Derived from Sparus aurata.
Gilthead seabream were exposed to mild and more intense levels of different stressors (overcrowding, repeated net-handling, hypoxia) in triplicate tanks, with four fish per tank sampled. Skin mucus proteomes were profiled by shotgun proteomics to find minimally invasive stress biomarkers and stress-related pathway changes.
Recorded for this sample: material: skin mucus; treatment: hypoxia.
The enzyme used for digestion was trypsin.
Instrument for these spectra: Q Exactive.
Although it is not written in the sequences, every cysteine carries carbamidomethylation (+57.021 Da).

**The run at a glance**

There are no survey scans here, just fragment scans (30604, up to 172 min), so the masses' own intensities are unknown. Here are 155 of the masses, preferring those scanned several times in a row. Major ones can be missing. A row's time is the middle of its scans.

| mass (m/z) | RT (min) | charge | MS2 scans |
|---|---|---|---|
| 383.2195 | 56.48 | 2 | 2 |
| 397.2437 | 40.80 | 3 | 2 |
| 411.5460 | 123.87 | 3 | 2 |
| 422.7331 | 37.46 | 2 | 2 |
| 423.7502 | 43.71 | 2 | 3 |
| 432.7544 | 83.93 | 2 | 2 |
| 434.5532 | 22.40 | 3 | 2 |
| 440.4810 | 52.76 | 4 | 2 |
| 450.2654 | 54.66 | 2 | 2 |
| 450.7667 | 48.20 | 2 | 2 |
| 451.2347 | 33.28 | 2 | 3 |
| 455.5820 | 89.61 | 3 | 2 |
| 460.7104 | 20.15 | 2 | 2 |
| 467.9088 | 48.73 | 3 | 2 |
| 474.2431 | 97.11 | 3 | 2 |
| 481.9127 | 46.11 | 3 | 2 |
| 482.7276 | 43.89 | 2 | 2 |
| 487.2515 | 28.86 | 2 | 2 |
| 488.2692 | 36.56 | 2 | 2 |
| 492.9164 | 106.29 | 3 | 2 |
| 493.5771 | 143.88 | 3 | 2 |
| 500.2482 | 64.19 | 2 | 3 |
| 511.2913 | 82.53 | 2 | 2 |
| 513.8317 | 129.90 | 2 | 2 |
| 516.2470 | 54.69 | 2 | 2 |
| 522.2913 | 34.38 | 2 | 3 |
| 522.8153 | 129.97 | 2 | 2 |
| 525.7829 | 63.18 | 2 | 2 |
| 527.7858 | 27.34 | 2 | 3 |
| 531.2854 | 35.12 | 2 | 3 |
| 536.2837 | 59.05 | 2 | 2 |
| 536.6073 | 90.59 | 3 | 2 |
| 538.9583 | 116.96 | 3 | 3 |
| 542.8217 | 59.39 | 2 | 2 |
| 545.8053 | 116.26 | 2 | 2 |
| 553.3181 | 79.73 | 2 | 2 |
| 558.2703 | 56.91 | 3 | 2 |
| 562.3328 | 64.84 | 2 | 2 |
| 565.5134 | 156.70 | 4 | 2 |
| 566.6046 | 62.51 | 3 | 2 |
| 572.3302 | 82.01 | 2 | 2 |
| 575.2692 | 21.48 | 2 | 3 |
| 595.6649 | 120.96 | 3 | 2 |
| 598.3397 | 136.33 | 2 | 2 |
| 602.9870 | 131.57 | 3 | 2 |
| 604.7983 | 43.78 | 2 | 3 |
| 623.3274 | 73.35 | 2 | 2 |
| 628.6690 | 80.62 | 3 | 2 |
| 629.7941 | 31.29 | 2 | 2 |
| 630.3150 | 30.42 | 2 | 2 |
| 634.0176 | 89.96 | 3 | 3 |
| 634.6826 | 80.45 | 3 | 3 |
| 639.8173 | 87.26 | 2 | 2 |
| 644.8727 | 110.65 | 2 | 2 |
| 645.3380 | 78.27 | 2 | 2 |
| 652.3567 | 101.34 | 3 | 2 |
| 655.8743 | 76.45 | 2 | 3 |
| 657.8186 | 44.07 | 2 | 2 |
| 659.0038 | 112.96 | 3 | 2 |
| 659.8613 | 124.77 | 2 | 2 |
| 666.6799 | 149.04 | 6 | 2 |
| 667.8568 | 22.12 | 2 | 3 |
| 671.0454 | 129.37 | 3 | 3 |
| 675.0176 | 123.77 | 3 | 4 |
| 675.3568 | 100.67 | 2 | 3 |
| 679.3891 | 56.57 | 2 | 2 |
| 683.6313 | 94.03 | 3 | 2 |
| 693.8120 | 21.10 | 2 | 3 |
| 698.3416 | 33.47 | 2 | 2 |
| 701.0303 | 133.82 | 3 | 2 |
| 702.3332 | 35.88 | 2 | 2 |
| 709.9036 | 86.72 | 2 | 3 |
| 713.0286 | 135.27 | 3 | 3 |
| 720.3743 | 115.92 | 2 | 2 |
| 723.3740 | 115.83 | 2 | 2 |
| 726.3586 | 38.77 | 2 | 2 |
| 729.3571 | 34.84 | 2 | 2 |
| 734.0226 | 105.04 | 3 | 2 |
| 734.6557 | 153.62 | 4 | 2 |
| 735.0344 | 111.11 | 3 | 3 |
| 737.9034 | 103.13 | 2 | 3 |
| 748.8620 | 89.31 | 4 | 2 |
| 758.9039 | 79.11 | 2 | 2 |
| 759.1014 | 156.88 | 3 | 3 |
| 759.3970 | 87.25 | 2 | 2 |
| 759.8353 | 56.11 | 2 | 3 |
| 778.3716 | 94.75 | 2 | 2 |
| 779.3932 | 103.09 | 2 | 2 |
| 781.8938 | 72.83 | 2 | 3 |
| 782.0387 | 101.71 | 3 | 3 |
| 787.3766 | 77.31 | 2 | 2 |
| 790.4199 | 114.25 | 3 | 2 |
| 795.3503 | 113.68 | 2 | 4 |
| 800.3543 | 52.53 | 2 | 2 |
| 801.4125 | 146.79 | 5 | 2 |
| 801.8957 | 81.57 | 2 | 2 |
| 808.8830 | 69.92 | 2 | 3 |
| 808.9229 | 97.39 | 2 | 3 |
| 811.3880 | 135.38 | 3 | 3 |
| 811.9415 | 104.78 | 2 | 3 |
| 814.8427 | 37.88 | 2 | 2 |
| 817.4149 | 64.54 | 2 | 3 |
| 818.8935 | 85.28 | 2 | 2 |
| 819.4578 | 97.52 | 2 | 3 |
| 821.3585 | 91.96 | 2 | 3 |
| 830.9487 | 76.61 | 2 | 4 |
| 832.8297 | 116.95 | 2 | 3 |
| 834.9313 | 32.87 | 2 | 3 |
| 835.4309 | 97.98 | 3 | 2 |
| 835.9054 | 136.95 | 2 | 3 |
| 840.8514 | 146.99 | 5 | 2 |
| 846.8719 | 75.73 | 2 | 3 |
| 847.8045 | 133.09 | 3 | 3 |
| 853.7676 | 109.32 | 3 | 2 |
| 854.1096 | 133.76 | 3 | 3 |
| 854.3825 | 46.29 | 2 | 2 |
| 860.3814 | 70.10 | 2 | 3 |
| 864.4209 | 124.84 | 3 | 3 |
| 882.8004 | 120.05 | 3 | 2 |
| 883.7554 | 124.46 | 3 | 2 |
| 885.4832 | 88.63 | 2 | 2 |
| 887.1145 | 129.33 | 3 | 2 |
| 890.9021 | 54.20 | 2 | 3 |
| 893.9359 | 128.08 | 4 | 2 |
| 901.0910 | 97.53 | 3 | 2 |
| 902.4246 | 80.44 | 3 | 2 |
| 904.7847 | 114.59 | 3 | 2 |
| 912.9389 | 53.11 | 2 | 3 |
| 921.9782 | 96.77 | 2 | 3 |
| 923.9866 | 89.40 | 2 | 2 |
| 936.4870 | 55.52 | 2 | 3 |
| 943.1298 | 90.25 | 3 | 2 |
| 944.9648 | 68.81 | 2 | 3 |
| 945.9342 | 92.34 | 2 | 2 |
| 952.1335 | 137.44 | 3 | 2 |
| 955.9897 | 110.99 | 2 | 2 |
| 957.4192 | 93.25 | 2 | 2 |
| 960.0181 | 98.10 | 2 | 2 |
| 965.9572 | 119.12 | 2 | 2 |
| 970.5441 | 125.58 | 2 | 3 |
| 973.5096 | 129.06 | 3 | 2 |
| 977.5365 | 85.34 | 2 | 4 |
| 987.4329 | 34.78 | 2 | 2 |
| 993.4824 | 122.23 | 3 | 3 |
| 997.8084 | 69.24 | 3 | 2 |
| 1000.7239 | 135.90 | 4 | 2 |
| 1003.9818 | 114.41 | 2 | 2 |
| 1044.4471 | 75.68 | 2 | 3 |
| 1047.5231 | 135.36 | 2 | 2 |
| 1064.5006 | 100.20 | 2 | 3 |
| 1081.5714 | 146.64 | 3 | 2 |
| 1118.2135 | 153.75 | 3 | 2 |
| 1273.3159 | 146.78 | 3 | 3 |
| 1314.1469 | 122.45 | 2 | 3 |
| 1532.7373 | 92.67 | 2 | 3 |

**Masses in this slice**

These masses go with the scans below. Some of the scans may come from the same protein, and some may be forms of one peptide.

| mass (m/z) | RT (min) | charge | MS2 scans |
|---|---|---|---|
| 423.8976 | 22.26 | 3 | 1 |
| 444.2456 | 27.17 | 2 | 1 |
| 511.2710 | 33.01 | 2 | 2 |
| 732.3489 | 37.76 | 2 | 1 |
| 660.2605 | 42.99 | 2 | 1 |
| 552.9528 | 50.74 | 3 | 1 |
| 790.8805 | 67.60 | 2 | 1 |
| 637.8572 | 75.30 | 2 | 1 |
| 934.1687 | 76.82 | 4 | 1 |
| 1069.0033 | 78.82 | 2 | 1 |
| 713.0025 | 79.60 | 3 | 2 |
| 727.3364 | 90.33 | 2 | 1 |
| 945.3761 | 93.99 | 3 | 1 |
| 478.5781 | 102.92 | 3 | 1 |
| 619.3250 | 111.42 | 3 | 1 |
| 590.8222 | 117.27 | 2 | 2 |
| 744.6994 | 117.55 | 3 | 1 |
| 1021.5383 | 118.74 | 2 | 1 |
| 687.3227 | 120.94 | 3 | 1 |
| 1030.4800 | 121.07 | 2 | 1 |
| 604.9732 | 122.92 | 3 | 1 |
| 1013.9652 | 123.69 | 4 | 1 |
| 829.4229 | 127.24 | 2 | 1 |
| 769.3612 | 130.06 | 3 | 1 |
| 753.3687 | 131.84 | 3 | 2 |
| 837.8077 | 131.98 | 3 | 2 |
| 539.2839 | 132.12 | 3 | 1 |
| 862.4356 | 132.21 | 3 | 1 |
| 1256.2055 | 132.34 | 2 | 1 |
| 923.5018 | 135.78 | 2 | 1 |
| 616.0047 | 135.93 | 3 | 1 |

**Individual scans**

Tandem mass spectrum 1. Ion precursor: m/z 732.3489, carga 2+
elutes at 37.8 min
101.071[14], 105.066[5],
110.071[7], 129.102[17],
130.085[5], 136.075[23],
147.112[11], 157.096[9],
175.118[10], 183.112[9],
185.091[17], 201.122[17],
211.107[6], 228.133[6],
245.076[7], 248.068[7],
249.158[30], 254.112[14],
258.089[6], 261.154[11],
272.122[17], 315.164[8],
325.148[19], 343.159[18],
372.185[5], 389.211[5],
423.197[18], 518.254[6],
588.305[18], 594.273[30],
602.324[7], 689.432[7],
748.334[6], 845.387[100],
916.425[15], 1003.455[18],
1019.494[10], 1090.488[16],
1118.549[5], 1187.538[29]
Peak assignments: immonium Y 136.075, internal PS-CO 157.096, y1 175.118, internal PS 185.091, a2 249.158, internal PSS-H2O 254.112, internal PC 258.089, internal PSS 272.122, internal PSSA 343.159, y7^2+ 423.197, y5 588.305, y11^2+ 594.273, y6 748.334, y7 845.387, y8 916.425, y9 1003.455, y10 1090.488, y11 1187.538
Best match: LYPSSAPCPTTNR, 99%

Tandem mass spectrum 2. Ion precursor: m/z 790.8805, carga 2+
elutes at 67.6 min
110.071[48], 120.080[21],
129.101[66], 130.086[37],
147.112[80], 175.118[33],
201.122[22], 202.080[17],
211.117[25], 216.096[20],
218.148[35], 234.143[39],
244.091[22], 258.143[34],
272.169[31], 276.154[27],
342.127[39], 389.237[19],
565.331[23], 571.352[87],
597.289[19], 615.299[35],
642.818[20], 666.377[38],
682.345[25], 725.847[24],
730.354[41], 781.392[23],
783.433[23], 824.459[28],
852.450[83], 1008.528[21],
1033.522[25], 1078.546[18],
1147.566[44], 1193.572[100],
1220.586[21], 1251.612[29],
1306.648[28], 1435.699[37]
Peak assignments: immonium F 120.080, y1-H2O 129.101, y1-NH3 130.086, y1 147.112, y2-NH3 201.122, b2 202.080, y2 218.148, y5 565.331, y6 666.377, y9 1008.528, y11 1251.612
Best match: NSQDQDQVTSFIAK, 99%

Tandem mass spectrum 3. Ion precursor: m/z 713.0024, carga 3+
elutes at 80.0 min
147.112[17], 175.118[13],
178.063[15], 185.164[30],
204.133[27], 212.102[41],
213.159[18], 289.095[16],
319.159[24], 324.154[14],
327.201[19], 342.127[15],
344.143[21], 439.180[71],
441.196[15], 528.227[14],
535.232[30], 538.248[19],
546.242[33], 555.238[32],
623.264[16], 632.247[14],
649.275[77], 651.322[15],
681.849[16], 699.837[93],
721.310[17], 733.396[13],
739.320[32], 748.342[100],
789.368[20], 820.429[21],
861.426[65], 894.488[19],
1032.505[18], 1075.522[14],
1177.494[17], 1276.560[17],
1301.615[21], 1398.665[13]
Peak assignments: y1 147.112, internal VI-CO 185.164, y2 204.133, internal PN 212.102, internal VI 213.159, y3 319.159, internal PPE 324.154, internal IVN 327.201, internal PED 342.127, b3 344.143, internal PPED 439.180, b4 441.196, y5 535.232, internal PPEDV 538.248, b5 555.238, internal PSPPED 623.264, y6-NH3 632.247, y6 649.275, y13^2+ 699.837, b7-H2O 721.310, b7 739.320, y7 748.342, y8 861.426, y10 1075.522, b11 1177.494, b12 1276.560, y12 1301.615, y13 1398.665
Best match: IDDPNPSPPEDVIVNSEDGK, 99%

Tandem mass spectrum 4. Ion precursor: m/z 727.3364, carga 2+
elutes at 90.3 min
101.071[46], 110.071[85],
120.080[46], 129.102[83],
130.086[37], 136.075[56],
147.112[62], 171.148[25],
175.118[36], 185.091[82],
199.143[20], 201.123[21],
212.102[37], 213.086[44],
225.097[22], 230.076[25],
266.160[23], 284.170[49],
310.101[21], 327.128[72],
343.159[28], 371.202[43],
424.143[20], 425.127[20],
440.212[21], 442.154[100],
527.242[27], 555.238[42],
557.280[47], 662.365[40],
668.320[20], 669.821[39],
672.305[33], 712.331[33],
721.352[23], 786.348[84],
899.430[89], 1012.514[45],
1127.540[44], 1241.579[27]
Peak assignments: immonium H 110.071, y1-H2O 129.102, y1-NH3 130.086, y1 147.112, a2 185.091, internal PN 212.102, b2 213.086, internal SH 225.097, internal ND 230.076, y2-H2O 266.160, y2 284.170, b3-NH3 310.101, b3 327.128, internal NDL 343.159, y3 371.202, b4-H2O 424.143, b4-NH3 425.127, internal PNDL 440.212, b4 442.154, a5 527.242, b5 555.238, y4 557.280, b6 668.320, y11^2+ 669.821, y5 672.305, y6 786.348, y7 899.430, y8 1012.514, y9 1127.540, y10 1241.579
Best match: DPNDLLNDWSHK, 99%

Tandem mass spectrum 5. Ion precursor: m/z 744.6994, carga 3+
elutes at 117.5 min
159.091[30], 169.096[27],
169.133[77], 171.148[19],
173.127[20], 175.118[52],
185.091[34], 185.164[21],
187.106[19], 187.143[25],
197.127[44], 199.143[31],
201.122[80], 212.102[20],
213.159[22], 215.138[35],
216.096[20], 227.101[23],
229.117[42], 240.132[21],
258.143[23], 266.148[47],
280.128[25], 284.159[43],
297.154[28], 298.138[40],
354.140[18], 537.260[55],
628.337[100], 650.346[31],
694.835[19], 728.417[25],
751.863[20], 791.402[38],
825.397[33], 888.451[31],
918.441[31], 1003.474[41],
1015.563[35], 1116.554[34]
Peak assignments: y1 175.118, internal SPV-H2O 266.148, b3-H2O 280.128, internal SPV 284.159, b3 298.138, internal DTH 354.140, y5 537.260, y6 650.346, y13^2+ 694.835, y14^2+ 751.863, y15^2+ 825.397, y8 888.451, y17^2+ 918.441, y9 1003.474, y10 1116.554
Best match: [Acetyl]-ASPVSVFNSNALDTHISSTSR, 99%

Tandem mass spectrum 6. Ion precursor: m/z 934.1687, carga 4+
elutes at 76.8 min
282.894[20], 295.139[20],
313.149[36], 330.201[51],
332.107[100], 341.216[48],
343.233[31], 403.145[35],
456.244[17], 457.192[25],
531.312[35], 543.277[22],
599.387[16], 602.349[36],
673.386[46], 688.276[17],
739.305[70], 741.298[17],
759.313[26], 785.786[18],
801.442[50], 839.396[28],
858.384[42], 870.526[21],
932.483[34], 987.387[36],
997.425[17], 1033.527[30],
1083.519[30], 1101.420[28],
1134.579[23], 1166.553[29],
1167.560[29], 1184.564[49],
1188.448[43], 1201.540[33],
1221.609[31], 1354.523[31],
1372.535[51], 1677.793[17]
Peak assignments: internal PNT-H2O 295.139, internal PNT 313.149, y3 330.201, b10 987.387, b11 1101.420, b12 1188.448, b14-H2O 1354.523, b14 1372.535
Best match: SDSSPSSHMANSPSPNTSSSTSSTPSQQYTHLQTPL, 60%

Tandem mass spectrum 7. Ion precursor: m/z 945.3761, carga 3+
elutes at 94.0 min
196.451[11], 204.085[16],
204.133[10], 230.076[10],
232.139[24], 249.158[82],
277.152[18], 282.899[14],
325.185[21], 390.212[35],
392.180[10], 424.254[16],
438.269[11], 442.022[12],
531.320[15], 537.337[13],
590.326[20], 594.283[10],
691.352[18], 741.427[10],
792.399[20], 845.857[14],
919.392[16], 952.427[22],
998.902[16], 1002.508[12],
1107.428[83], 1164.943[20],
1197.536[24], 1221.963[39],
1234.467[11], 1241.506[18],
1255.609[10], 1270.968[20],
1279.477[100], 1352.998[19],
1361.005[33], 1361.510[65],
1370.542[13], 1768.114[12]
Peak assignments: internal DN 230.076, y2 232.139, a2 249.158, b2 277.152, b3 392.180, y5 531.320, y6 691.352, y7 792.399, y8 952.427, y15^2+ 998.902, y17^2+ 1107.428, y18^2+ 1164.943, y19^2+ 1221.963, y10 1241.506, y20-NH3^2+ 1270.968, y20^2+ 1279.477, y21^2+ 1361.005, y21^2+ 13C 1361.510, y11 1370.542
Best match: IYDNDGCCFRYECECTCSLVGR, 99%

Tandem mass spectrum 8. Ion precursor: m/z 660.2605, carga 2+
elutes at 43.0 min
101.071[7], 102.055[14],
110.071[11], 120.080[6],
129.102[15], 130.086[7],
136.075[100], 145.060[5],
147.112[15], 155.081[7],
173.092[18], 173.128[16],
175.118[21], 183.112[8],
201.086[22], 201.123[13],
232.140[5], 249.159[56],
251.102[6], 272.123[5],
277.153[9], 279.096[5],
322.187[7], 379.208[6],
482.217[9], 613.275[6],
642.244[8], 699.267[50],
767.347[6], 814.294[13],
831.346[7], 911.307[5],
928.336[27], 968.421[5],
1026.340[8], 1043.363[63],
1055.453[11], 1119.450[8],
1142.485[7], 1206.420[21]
Peak assignments: immonium F 120.080, immonium Y 136.075, y1 175.118, a2 249.159, internal YD-CO 251.102, b2 277.153, internal YD 279.096, y2 322.187, y3 482.217, y4 642.244, y5 699.267, y6 814.294, y7-NH3 911.307, y7 928.336, y8-NH3 1026.340, y8 1043.363, y9 1206.420
Best match: IYDNDGCCFR, 99%
Apparently also in the isolation window: ISSGGSSMSM[Oxidation]FGR [z=2] - b2 201.123, y2 232.140, y3 379.208, y5 613.275, y7 831.346, y11 1119.450

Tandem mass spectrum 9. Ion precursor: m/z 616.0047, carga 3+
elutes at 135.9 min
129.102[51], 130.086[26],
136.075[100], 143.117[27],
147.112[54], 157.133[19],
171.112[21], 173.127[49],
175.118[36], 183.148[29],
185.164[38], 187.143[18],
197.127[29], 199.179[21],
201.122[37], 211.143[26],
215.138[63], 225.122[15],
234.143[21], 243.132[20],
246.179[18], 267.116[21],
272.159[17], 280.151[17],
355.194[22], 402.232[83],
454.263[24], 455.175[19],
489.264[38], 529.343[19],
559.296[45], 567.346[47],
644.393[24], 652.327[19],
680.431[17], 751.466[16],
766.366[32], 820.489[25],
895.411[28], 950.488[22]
Peak assignments: y1-H2O 129.102, y1-NH3 130.086, immonium Y 136.075, internal GL-CO 143.117, y1 147.112, internal GL 171.112, internal SL-CO 173.127, a2 183.148, internal SL 201.122, b2 211.143, internal LE-CO 215.138, internal LE-H2O 225.122, y2 234.143, internal LE 243.132, internal IAS 272.159, b4 355.194, y4 402.232, internal PSGLV 454.263, y5 489.264, b6 567.346, y6 652.327, b7 680.431, b8 751.466, y7 766.366, b9-H2O 820.489, y8 895.411
Best match: LPSGLVIASLENYSPASK, 99%

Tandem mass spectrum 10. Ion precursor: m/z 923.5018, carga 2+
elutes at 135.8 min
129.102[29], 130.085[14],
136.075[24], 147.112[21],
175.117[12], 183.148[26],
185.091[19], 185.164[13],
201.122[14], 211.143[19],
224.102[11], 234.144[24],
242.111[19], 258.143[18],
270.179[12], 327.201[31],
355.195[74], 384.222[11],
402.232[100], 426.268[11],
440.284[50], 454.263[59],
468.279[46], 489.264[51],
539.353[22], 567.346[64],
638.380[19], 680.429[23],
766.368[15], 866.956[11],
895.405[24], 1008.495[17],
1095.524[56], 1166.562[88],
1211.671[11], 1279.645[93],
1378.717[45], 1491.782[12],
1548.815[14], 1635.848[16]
The same neutral mass as scan 9, at another charge and at about the same time. Recurring here: scan 9's b6, b7, y1, y2, y4, y5, y7 and y8.
Peak assignments: y1-H2O 129.102, y1-NH3 130.085, immonium Y 136.075, y1 147.112, a2 183.148, internal PS 185.091, internal SL 201.122, b2 211.143, internal PSG-H2O 224.102, y2 234.144, internal PSG 242.111, internal SGL 258.143, a3 270.179, a4 327.201, b4 355.195, y4-H2O 384.222, y4 402.232, a5 440.284, internal PSGLV 454.263, b5 468.279, y5 489.264, a6 539.353, b6 567.346, b7 680.429, y7 766.368, y17^2+ 866.956, y8 895.405, y9 1008.495, y10 1095.524, y11 1166.562, y12 1279.645, y13 1378.717, y14 1491.782, y15 1548.815, y16 1635.848
Best match: LPSGLVIASLENYSPASK, 99%

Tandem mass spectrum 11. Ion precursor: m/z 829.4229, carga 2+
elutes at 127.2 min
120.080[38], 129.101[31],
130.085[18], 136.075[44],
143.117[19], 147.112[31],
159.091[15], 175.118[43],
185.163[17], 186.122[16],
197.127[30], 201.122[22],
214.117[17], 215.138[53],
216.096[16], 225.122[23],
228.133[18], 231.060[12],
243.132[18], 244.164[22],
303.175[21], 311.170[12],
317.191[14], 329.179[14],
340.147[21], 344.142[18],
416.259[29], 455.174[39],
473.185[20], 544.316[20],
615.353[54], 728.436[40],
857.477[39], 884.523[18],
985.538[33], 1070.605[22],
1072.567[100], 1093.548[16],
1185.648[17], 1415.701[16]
Peak assignments: y1 175.118, internal LS 201.122, a2 215.138, internal SQ 216.096, b2-H2O 225.122, internal DD 231.060, b2 243.132, y2 303.175, internal LSQ-H2O 311.170, internal LSQ 329.179, b3-H2O 340.147, internal LDD 344.142, y3 416.259, b4-H2O 455.174, b4 473.185, y4 544.316, y5 615.353, y6 728.436, y7 857.477, y8 985.538, y9 1072.567, y10 1185.648, y12 1415.701
Best match: ELDDLSQEIAQLQR, 95%

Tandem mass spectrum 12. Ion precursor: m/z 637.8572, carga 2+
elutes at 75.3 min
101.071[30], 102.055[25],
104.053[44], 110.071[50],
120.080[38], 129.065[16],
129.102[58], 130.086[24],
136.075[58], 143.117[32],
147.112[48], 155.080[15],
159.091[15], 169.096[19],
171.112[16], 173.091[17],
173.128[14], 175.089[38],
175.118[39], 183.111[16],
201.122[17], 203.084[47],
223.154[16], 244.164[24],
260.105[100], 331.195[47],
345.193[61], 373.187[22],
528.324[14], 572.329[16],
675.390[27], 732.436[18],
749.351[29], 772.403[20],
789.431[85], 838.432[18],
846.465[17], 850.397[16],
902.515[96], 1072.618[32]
Peak assignments: immonium Q 101.071, immonium M 104.053, immonium F 120.080, internal AG 129.065, y1-H2O 129.102, y1-NH3 130.086, internal GI-CO 143.117, y1 147.112, internal GI 171.112, a2 175.089, b2 203.084, y2 244.164, b3 260.105, a4 345.193, b4 373.187, y4 528.324, y10^2+ 572.329, y5 675.390, y6-NH3 772.403, y6 789.431, y7 902.515, y9 1072.618
Best match: MAGIINFQRPK, 99%

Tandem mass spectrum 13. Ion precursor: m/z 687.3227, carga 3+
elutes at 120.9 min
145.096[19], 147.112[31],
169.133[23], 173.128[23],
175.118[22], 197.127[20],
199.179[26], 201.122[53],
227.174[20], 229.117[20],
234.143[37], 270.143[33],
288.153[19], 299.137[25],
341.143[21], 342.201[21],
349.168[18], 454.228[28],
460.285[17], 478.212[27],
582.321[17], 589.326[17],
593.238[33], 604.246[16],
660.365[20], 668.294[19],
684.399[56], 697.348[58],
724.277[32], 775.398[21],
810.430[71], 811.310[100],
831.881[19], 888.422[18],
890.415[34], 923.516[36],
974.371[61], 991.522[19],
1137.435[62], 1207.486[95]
Peak assignments: y1 147.112, internal LL-CO 199.179, a2 201.122, internal LL 227.174, b2 229.117, y2 234.143, internal PEN 341.143, y3 349.168, internal PENL 454.228, y4 478.212, y5 593.238, b6 697.348, y6 724.277, b7 810.430, y7 811.310, b8 923.516, y8 974.371, y9 1137.435
Best match: DLKPENLLYYSMDEDSK, 99%

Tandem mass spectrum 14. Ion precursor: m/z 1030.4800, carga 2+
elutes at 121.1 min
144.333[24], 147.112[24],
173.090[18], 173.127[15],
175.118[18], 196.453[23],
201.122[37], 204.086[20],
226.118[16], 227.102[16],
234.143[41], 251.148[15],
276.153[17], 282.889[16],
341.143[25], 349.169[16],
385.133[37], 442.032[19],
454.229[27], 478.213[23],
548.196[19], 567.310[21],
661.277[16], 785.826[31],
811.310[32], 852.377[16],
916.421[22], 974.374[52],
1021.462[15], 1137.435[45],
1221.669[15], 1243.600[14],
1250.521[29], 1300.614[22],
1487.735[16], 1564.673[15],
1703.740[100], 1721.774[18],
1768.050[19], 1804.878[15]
The same neutral mass as scan 13, in a different charge state and at about the same time. Recurring here: that scan's y1, y2, y3, y4, y7, y8 and y9.
Peak assignments: y1 147.112, a2 201.122, internal PE 227.102, y2 234.143, internal PEN 341.143, y3 349.169, internal PENL 454.229, y4 478.213, internal PENLL 567.310, y7 811.310, y14^2+ 852.377, y15^2+ 916.421, y8 974.374, parent-H2O^2+ 1021.462, y9 1137.435, y10 1250.521, y14 1703.740
Best match: DLKPENLLYYSMDEDSK, 99%

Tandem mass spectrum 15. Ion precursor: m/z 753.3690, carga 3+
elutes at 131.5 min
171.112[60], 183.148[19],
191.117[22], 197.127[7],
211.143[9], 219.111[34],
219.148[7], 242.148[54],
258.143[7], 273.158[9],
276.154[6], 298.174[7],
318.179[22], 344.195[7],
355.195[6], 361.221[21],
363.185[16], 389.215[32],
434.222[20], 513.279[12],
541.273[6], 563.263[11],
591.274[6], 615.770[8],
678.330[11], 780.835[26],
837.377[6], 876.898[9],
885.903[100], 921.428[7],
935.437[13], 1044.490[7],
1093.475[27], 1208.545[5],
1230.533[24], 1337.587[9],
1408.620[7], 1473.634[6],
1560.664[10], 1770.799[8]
Peak assignments: b2 171.112, internal PI-CO 183.148, internal AF-CO 191.117, internal VP 197.127, internal PI 211.143, internal AF 219.111, b3 242.148, y2-H2O 258.143, y2 276.154, internal PIS 298.174, internal VAF 318.179, internal FVP 344.195, internal PISG 355.195, a4 361.221, y3 363.185, b4 389.215, y4 434.222, internal PISGW 541.273, y5 563.263, y11^2+ 615.770, internal PISGWH 678.330, y14^2+ 780.835, y15^2+ 837.377, y16-H2O^2+ 876.898, y16^2+ 885.903, y8 921.428, y17^2+ 935.437, y19^2+ 1044.490, y10 1093.475, y11 1230.533, y13 1473.634, y14 1560.664, y16 1770.799
Best match: AVAFVPISGWHGDNMLEASEK, 99%

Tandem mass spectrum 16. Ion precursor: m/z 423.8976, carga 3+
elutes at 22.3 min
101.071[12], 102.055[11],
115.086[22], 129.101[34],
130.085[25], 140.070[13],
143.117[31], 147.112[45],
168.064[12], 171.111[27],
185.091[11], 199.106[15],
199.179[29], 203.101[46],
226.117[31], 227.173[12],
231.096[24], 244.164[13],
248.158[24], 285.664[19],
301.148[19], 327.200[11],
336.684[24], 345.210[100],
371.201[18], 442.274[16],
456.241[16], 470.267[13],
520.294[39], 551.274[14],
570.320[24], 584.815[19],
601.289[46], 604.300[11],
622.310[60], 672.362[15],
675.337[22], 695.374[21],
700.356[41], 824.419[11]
Peak assignments: immonium Q 101.071, immonium E 102.055, y1-H2O 129.101, y1-NH3 130.085, y1 147.112, internal PT-CO 171.111, internal PT 199.106, a2 203.101, internal PQ 226.117, b2 231.096, y2 248.158, y5^2+ 285.664, b5^2+ 301.148, y3-H2O 327.200, y3 345.210, internal VRD 371.201, y4-NH3 456.241, internal VRDV 470.267, y9^2+ 520.294, y5 570.320, y10^2+ 584.815, b5 601.289, a6 672.362, b6 700.356
Best match: TEVRDVPQPTK, 99%

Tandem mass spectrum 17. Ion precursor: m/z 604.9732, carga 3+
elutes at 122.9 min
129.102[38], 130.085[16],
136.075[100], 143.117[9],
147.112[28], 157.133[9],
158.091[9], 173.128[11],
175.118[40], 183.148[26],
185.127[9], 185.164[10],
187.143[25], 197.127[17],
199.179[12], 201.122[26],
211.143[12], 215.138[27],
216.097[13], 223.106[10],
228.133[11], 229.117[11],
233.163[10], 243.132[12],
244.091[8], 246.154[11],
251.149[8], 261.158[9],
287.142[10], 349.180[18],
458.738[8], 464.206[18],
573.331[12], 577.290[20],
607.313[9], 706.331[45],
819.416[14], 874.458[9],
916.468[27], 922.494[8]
Peak assignments: immonium Y 136.075, y1-NH3 158.091, y1 175.118, internal PI-CO 183.148, internal ID-CO 201.122, internal PI 211.143, a2 215.138, internal NT 216.097, internal LN 228.133, internal ID 229.117, b2 243.132, y3 349.180, y8^2+ 458.738, y4 464.206, y5 577.290, y6 706.331, y7 819.416, y8 916.468
Best match: ELLNTYYPIEIDSSR, 99%

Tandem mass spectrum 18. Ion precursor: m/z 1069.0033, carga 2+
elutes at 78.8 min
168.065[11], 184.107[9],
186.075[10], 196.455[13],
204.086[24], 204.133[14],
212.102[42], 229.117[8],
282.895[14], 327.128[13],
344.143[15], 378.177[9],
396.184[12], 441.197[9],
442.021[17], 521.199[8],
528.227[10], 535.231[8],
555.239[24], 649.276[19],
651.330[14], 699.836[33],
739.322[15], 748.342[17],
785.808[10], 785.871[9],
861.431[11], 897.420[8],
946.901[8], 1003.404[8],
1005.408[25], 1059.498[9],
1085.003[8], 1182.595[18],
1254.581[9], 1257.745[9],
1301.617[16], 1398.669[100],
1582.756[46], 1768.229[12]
Same neutral mass as scan 3, at another charge. The peaks in common include scan 3's y2, y5, y6, y7, y8, y12, y13 and y13^2+.
Peak assignments: internal PN-CO 184.107, y2 204.133, internal PN 212.102, b2 229.117, internal DPN 327.128, b3 344.143, internal PNPS 396.184, b4 441.197, y5 535.231, b5 555.239, y6 649.276, internal PPEDVI 651.330, y13^2+ 699.836, b7 739.322, y7 748.342, y8 861.431, y17^2+ 897.420, y12 1301.617, y13 1398.669, y15 1582.756
Best match: IDDPNPSPPEDVIVNSEDGK, 99%

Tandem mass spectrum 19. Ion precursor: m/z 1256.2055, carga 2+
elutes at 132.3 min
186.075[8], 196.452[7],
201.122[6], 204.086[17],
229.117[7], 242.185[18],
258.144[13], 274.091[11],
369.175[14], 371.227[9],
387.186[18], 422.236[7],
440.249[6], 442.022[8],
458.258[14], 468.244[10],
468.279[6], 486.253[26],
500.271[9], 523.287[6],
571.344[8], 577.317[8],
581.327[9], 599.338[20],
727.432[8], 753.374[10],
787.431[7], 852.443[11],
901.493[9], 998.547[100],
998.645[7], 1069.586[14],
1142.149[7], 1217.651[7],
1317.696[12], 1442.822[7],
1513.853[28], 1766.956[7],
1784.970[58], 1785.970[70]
Peak assignments: a2 201.122, b2 229.117, internal LK 242.185, internal TGV 258.144, b4-H2O 369.175, internal TGVL 371.227, b4 387.186, internal PPNL 422.236, y4-H2O 458.258, b5-H2O 468.244, internal PGTLV 468.279, b5 486.253, internal PPNLT 523.287, a6 571.344, y5 577.317, b6-H2O 581.327, b6 599.338, b7 727.432, y8 901.493, y9 998.547, y10 1069.586, y22^2+ 1142.149, y12 1317.696, b14 1442.822, b15 1513.853, y17-H2O 1766.956, y17 1784.970, y17 13C 1785.970
Best match: VETGVLKPGTLVTFAPPNLTTEVK, 90%

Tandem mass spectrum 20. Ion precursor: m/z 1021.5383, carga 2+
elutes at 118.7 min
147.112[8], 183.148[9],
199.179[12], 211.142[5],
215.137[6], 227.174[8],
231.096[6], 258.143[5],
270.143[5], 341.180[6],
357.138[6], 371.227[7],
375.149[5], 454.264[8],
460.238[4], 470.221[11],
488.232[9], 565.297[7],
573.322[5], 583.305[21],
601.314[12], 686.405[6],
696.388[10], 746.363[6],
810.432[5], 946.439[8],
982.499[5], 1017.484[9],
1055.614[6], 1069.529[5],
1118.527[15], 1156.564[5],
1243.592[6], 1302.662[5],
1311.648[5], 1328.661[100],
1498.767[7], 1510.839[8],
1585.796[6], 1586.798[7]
Peak assignments: y1 147.112, internal LP-CO 183.148, a2 199.179, internal LP 211.142, internal LT 215.137, b2 227.174, internal TE 231.096, internal SGL 258.143, internal TESG 375.149, internal PITAA 454.264, a6 573.322, b6-H2O 583.305, b6 601.314, b7-H2O 696.388, y7 746.363, y9 946.439, y10 1017.484, y11 1118.527, y13 1328.661, y15 1498.767, y16 1585.796, y16 13C 1586.798
Best match: ILTESGLPITAAENLDDAAK, 99%

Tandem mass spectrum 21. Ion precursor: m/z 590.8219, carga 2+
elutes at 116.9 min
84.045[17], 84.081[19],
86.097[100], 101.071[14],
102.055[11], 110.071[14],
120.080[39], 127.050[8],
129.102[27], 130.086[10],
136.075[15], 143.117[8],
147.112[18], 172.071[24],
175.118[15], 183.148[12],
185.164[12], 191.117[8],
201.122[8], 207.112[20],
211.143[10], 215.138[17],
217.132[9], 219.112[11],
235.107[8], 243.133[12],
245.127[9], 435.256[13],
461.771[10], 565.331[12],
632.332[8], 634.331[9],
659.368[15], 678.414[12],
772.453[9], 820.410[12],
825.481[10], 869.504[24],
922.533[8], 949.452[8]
Peak assignments: immonium K-NH3 84.081, immonium L/I 86.097, immonium F 120.080, y1-H2O 129.102, y1-NH3 130.086, y1 147.112, b2 172.071, y2-NH3 201.122, internal FS-CO 207.112, internal PF-CO 217.132, internal FS 235.107, internal PF 245.127, y8^2+ 461.771, y5 565.331, y6 678.414, y7 825.481, y8 922.533
Best match: GNSPFIFSLAK, 99%

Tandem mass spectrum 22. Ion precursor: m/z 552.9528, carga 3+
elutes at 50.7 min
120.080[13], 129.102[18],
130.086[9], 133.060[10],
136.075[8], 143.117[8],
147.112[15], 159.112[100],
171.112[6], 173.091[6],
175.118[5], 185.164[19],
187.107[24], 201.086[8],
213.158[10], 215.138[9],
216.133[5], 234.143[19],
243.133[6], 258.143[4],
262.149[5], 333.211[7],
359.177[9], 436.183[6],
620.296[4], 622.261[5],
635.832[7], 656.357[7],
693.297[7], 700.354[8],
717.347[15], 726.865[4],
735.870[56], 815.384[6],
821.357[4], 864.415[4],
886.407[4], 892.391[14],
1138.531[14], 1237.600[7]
Peak assignments: y1-H2O 129.102, y1-NH3 130.086, internal VA-CO 143.117, y1 147.112, a2 159.112, internal VA 171.112, internal AE-CO 173.091, b2 187.107, internal AE 201.086, internal EL-CO 215.138, y2-H2O 216.133, y2 234.143, internal EL 243.133, b3 258.143, y3 333.211, y11^2+ 635.832, y6 656.357, y12^2+ 700.354, y13-H2O^2+ 726.865, y13^2+ 735.870
Best match: SVAEELDRTPPEVSK, 99%

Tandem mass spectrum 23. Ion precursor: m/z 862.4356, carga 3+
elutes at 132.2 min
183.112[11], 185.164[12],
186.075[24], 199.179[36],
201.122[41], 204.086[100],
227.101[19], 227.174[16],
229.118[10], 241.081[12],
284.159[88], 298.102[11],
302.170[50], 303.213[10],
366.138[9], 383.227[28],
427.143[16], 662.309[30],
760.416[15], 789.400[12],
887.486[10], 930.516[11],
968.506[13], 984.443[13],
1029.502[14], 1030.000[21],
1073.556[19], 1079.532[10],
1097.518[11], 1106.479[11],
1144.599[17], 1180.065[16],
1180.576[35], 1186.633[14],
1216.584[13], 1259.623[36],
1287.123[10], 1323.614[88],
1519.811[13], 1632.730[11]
Peak assignments: a2 199.179, b2 227.174, y2 303.213, y6 789.400, y19^2+ 1029.502, y19^2+ 13C 1030.000, y22^2+ 1180.065, y22^2+ 13C 1180.576, y10 1216.584, y14 1632.730
Best match: ILSDVGGVVLANACGPCIGQWDRK, 90%

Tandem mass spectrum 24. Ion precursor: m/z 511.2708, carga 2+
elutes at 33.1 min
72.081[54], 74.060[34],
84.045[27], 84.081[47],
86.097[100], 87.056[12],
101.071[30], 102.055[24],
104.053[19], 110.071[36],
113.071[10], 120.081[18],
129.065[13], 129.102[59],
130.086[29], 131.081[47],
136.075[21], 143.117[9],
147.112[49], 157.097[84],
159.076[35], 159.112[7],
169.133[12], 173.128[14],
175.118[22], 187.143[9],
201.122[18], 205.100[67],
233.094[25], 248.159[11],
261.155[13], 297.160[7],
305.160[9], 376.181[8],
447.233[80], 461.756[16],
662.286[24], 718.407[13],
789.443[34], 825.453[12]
Peak assignments: a1 74.060, immonium K-NH3 84.081, immonium L/I 86.097, immonium N 87.056, immonium M 104.053, y1-H2O 129.102, y1-NH3 130.086, y1 147.112, a2 205.100, b2 233.094, y7 718.407, y8 789.443
Best match: TMASSGNLIK, 90%

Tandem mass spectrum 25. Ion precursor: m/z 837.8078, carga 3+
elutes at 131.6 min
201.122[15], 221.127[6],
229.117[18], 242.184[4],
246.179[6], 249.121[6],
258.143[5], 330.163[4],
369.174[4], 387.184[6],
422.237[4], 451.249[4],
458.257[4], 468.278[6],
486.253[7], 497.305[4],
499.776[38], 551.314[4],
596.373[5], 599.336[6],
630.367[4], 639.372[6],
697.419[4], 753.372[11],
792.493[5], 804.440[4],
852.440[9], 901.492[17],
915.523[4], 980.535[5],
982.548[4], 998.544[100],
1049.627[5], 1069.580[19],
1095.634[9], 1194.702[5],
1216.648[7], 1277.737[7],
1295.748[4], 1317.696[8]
The same neutral mass as scan 19, in a different charge state. Recurring here: that scan's b2, b4, b5, b6, y8, y9, y10 and y12.
Peak assignments: a2 201.122, internal TF-CO 221.127, b2 229.117, internal LK 242.184, y2 246.179, internal TF 249.121, internal TGV 258.143, b3 330.163, b4-H2O 369.174, b4 387.184, internal PPNL 422.237, y8^2+ 451.249, y4-H2O 458.257, internal PGTLV 468.278, b5 486.253, y9^2+ 499.776, b6 599.336, b13-H2O^2+ 639.372, y7 804.440, y8 901.492, y9-H2O 980.535, b10 982.548, y9 998.544, y10 1069.580, b11 1095.634, b12 1194.702, y11 1216.648, b13-H2O 1277.737, b13 1295.748, y12 1317.696
Best match: VETGVLKPGTLVTFAPPNLTTEVK, 99%

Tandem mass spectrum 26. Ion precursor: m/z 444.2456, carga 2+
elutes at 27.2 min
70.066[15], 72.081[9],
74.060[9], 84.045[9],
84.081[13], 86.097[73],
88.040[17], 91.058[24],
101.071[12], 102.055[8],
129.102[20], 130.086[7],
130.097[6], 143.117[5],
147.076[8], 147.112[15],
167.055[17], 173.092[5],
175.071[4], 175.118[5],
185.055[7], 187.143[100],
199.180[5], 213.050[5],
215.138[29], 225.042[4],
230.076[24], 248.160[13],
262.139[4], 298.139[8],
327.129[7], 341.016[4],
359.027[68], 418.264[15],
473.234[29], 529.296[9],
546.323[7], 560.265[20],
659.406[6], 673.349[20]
Peak assignments: immonium P 70.066, a1 74.060, immonium K-NH3 84.081, immonium L/I 86.097, immonium D 88.040, y1-H2O 129.102, y1-NH3 130.086, y1 147.112, a2 187.143, b2 215.138, internal ND 230.076, y2 262.139, internal PND 327.129, y4 473.234, y5 560.265, y6 673.349
Best match: TLISPNDK, 99%

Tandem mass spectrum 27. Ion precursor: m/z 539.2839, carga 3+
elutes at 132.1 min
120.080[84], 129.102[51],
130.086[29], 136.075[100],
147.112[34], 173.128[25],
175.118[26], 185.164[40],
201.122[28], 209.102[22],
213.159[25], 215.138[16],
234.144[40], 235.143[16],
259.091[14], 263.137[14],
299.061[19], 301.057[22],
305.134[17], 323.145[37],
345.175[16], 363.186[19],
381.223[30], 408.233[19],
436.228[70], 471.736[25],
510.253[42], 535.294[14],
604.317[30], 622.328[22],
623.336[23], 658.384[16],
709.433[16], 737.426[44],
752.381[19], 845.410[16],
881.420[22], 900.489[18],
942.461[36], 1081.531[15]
Peak assignments: immonium F 120.080, y1-H2O 129.102, y1-NH3 130.086, y1 147.112, internal SL-CO 173.128, internal IV-CO 185.164, internal SL 201.122, b2 209.102, internal IV 213.159, y2 234.144, internal EE 259.091, b3-H2O 305.134, b3 323.145, y3-H2O 345.175, y3 363.186, a4 408.233, b4 436.228, y4 510.253, b5 535.294, b6-H2O 604.317, b6 622.328, y5 623.336, y6 752.381, y7 881.420, y9 1081.531
Best match: HANIVSLEEIFESK, 99%
Apparently also in the isolation window: LRLPAGEYVIVPSTFEPHK [z=4] - y3 381.223, b7 737.426, y7 845.410, b8 900.489, y8 942.461

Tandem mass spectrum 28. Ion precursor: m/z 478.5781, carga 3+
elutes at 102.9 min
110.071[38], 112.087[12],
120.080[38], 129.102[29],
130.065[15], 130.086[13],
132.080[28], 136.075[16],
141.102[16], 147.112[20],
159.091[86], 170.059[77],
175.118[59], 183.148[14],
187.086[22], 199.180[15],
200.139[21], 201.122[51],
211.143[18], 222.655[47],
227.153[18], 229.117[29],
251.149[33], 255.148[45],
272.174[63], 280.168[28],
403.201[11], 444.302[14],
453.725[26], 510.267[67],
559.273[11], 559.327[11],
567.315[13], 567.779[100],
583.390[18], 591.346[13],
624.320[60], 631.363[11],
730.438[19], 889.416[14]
Peak assignments: immonium R-NH3 112.087, immonium W 159.091, y1 175.118, internal ID-CO 201.122, y3^2+ 222.655, internal ID 229.117, a2 272.174, y4^2+ 280.168, y6^2+ 403.201, y3 444.302, y7^2+ 453.725, y8^2+ 510.267, y4 559.327, y9^2+ 567.779, y10^2+ 624.320, y7-NH3 889.416
Best match: WIDLTMDDIRR, 99%

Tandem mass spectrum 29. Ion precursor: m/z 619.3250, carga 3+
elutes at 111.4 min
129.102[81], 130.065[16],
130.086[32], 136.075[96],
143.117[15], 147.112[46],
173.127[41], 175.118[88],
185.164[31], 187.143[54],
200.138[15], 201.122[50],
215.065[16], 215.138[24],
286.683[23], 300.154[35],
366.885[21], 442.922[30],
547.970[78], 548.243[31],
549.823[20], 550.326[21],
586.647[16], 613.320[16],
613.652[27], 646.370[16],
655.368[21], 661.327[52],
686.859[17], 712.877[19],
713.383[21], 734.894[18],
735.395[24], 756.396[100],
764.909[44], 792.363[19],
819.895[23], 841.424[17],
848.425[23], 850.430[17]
Peak assignments: y1 175.118, b2 215.065, y4^2+ 286.683, a3 300.154, y13^3+ 547.970, y8^2+ 549.823, y8^2+ 13C 550.326, parent-H2O^3+ 613.320, parent-NH3^3+ 613.652, y10-NH3^2+ 655.368, y11-NH3^2+ 712.877, y11-NH3^2+ 13C 713.383, y12-NH3^2+ 756.396, y12^2+ 764.909, b14^2+ 841.424
Best match: [Acetyl]-GDISDLDRQIEQLRR, 90%

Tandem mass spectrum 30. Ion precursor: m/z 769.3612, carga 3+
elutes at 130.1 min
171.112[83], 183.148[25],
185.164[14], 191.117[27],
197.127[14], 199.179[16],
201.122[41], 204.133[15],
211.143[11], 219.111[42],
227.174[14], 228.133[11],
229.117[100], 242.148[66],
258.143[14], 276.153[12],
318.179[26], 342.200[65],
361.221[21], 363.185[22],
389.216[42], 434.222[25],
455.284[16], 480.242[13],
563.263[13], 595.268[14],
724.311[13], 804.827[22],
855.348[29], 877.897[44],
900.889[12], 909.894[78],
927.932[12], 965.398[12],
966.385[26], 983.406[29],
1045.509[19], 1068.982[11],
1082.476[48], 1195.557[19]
Peak assignments: b2 171.112, b3 242.148, y2-H2O 258.143, y2 276.153, internal VAF 318.179, a4 361.221, y3 363.185, b4 389.216, y4 434.222, y5 563.263, y14^2+ 804.827, y16-CH4SO^2+ 877.897, y16-H2O^2+ 900.889, y16^2+ 909.894
Best match: AVAFVPISGW[Dioxidation]HGDNM[Oxidation]LEASEK, 35%

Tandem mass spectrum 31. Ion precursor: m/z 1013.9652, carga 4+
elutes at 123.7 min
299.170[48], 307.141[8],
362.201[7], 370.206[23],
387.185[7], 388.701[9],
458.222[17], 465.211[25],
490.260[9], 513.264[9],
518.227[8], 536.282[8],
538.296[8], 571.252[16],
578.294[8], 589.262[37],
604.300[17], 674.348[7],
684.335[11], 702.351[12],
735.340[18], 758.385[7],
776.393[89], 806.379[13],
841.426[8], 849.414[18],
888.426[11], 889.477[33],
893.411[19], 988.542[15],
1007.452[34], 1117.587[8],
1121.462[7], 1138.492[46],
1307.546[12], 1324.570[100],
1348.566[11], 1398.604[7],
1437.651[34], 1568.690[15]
Peak assignments: b3 299.170, y2 307.141, b4 370.206, y7^2+ 388.701, y4 465.211, internal PAPAQA 536.282, b6 538.296, y5 578.294, y7-H2O 758.385, y7 776.393, y8 889.477, y9 988.542, y10 1117.587, y19-NH3^2+ 1121.462
Best match: ANIAPAPAQAPAHPTSTTPEFDDEFDDEEVLPTIGTCK, 90%
Apparently also in the isolation window: LASDAMIWMNSAMNQQSK [z=2] - y3 362.201, b4 387.185, b5 458.222, y4 490.260, b6 589.262, y5 604.300, b7 702.351, y6 735.340, y7 806.379, b8 888.426, y8 893.411, y9 1007.452, y10 1138.492, y11 1324.570, y12 1437.651, y13 1568.690

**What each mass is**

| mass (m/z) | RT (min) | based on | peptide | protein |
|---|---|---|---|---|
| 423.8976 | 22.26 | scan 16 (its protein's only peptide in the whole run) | TEVRDVPQPTK | pof1b (rests on one peptide) |
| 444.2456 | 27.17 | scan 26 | TLISPNDK | Uncharacterized protein (A0A671UBK6) |
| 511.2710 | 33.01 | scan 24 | TMASSGNLIK | UQCRC2 |
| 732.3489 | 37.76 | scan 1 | LYPSSAPCPTTNR | Carboxylic ester hydrolase (A0A671U843) |
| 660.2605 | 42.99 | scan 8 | IYDNDGCCFR | Uncharacterized protein (A0A671UBK6) |
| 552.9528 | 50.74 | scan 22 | SVAEELDRTPPEVSK | SF3B3 |
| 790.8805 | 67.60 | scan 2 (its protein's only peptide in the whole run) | NSQDQDQVTSFIAK | GTPase IMAP family member 8 (A0A671WNB1) (rests on one peptide) |
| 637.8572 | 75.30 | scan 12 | MAGIINFQRPK | PSMD12 |
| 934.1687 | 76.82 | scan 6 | SDSSPSSHMANSPSPNTSSSTSSTPSQQYTHLQTPL (uncertain) | MTM1, if the peptide is right |
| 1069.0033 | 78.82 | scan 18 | IDDPNPSPPEDVIVNSEDGK | ptges3b |
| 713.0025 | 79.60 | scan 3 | IDDPNPSPPEDVIVNSEDGK | ptges3b |
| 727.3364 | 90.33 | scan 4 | DPNDLLNDWSHK | PSMD12 |
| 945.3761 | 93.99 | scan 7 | IYDNDGCCFRYECECTCSLVGR | Uncharacterized protein (A0A671UBK6) |
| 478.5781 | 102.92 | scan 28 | WIDLTMDDIRR | PITPNA |
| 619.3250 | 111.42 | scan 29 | [Acetyl]-GDISDLDRQIEQLRR | PPP4C |
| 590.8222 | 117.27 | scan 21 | GNSPFIFSLAK | ARPIN |
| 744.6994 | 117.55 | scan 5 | [Acetyl]-ASPVSVFNSNALDTHISSTSR | MTM1 |
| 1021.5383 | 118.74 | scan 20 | ILTESGLPITAAENLDDAAK | SUCLG2 |
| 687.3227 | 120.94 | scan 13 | DLKPENLLYYSMDEDSK | CAMK1 |
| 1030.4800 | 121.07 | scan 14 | DLKPENLLYYSMDEDSK | CAMK1 |
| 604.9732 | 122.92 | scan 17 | ELLNTYYPIEIDSSR | NT5C3B |
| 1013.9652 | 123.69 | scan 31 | ANIAPAPAQAPAHPTSTTPEFDDEFDDEEVLPTIGTCK | FNBP1 |
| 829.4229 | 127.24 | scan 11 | ELDDLSQEIAQLQR | Epidermal growth factor receptor substrate 15-like 1 (A0A671YVW7) |
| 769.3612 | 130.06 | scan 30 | AVAFVPISGW[Dioxidation]HGDNM[Oxidation]LEASEK (only a guess) | Elongation factor 1-alpha (A0A671YTW0), if the peptide is right |
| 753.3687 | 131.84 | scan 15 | AVAFVPISGWHGDNMLEASEK | Elongation factor 1-alpha (A0A671YTW0) |
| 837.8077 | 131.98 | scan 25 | VETGVLKPGTLVTFAPPNLTTEVK | Elongation factor 1-alpha (A0A671YTW0) |
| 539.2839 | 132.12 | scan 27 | HANIVSLEEIFESK | CAMK1 |
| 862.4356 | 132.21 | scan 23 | ILSDVGGVVLANACGPCIGQWDRK | ACO2 |
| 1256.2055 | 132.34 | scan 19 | VETGVLKPGTLVTFAPPNLTTEVK | Elongation factor 1-alpha (A0A671YTW0) |
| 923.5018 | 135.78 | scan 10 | LPSGLVIASLENYSPASK | UQCRC2 |
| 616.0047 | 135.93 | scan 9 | LPSGLVIASLENYSPASK | UQCRC2 |

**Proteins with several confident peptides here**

- Scans 4 and 12: 2 peptides of 26S proteasome non-ATPase regulatory subunit 12 (PSMD12, A0A2R2YUM9). These scans cover residues 409-431 of its 456 residues.
- Scans 7, 8 and 26: 3 peptides of Uncharacterized protein (A0A671UBK6). These scans cover residues 124-145 and 883-890 of its 1041 residues.
- Scans 9, 10 and 24: 2 peptides of Ubiquinol-cytochrome c reductase core protein 2b (UQCRC2, A0A671TVW8). These scans cover residues 49-66 and 443-452 of its 459 residues.
- Scans 13, 14 and 27: 2 peptides of Calcium/calmodulin dependent protein kinase I (CAMK1, A0A671W072). These scans cover residues 127-140 and 193-209 of its 418 residues.
- Scans 15, 19 and 25: 2 peptides of Elongation factor 1-alpha (LOC115578801, A0A671YTW0). These scans cover residues 187-207 and 267-290 of its 462 residues. Scan 30 may belong here too.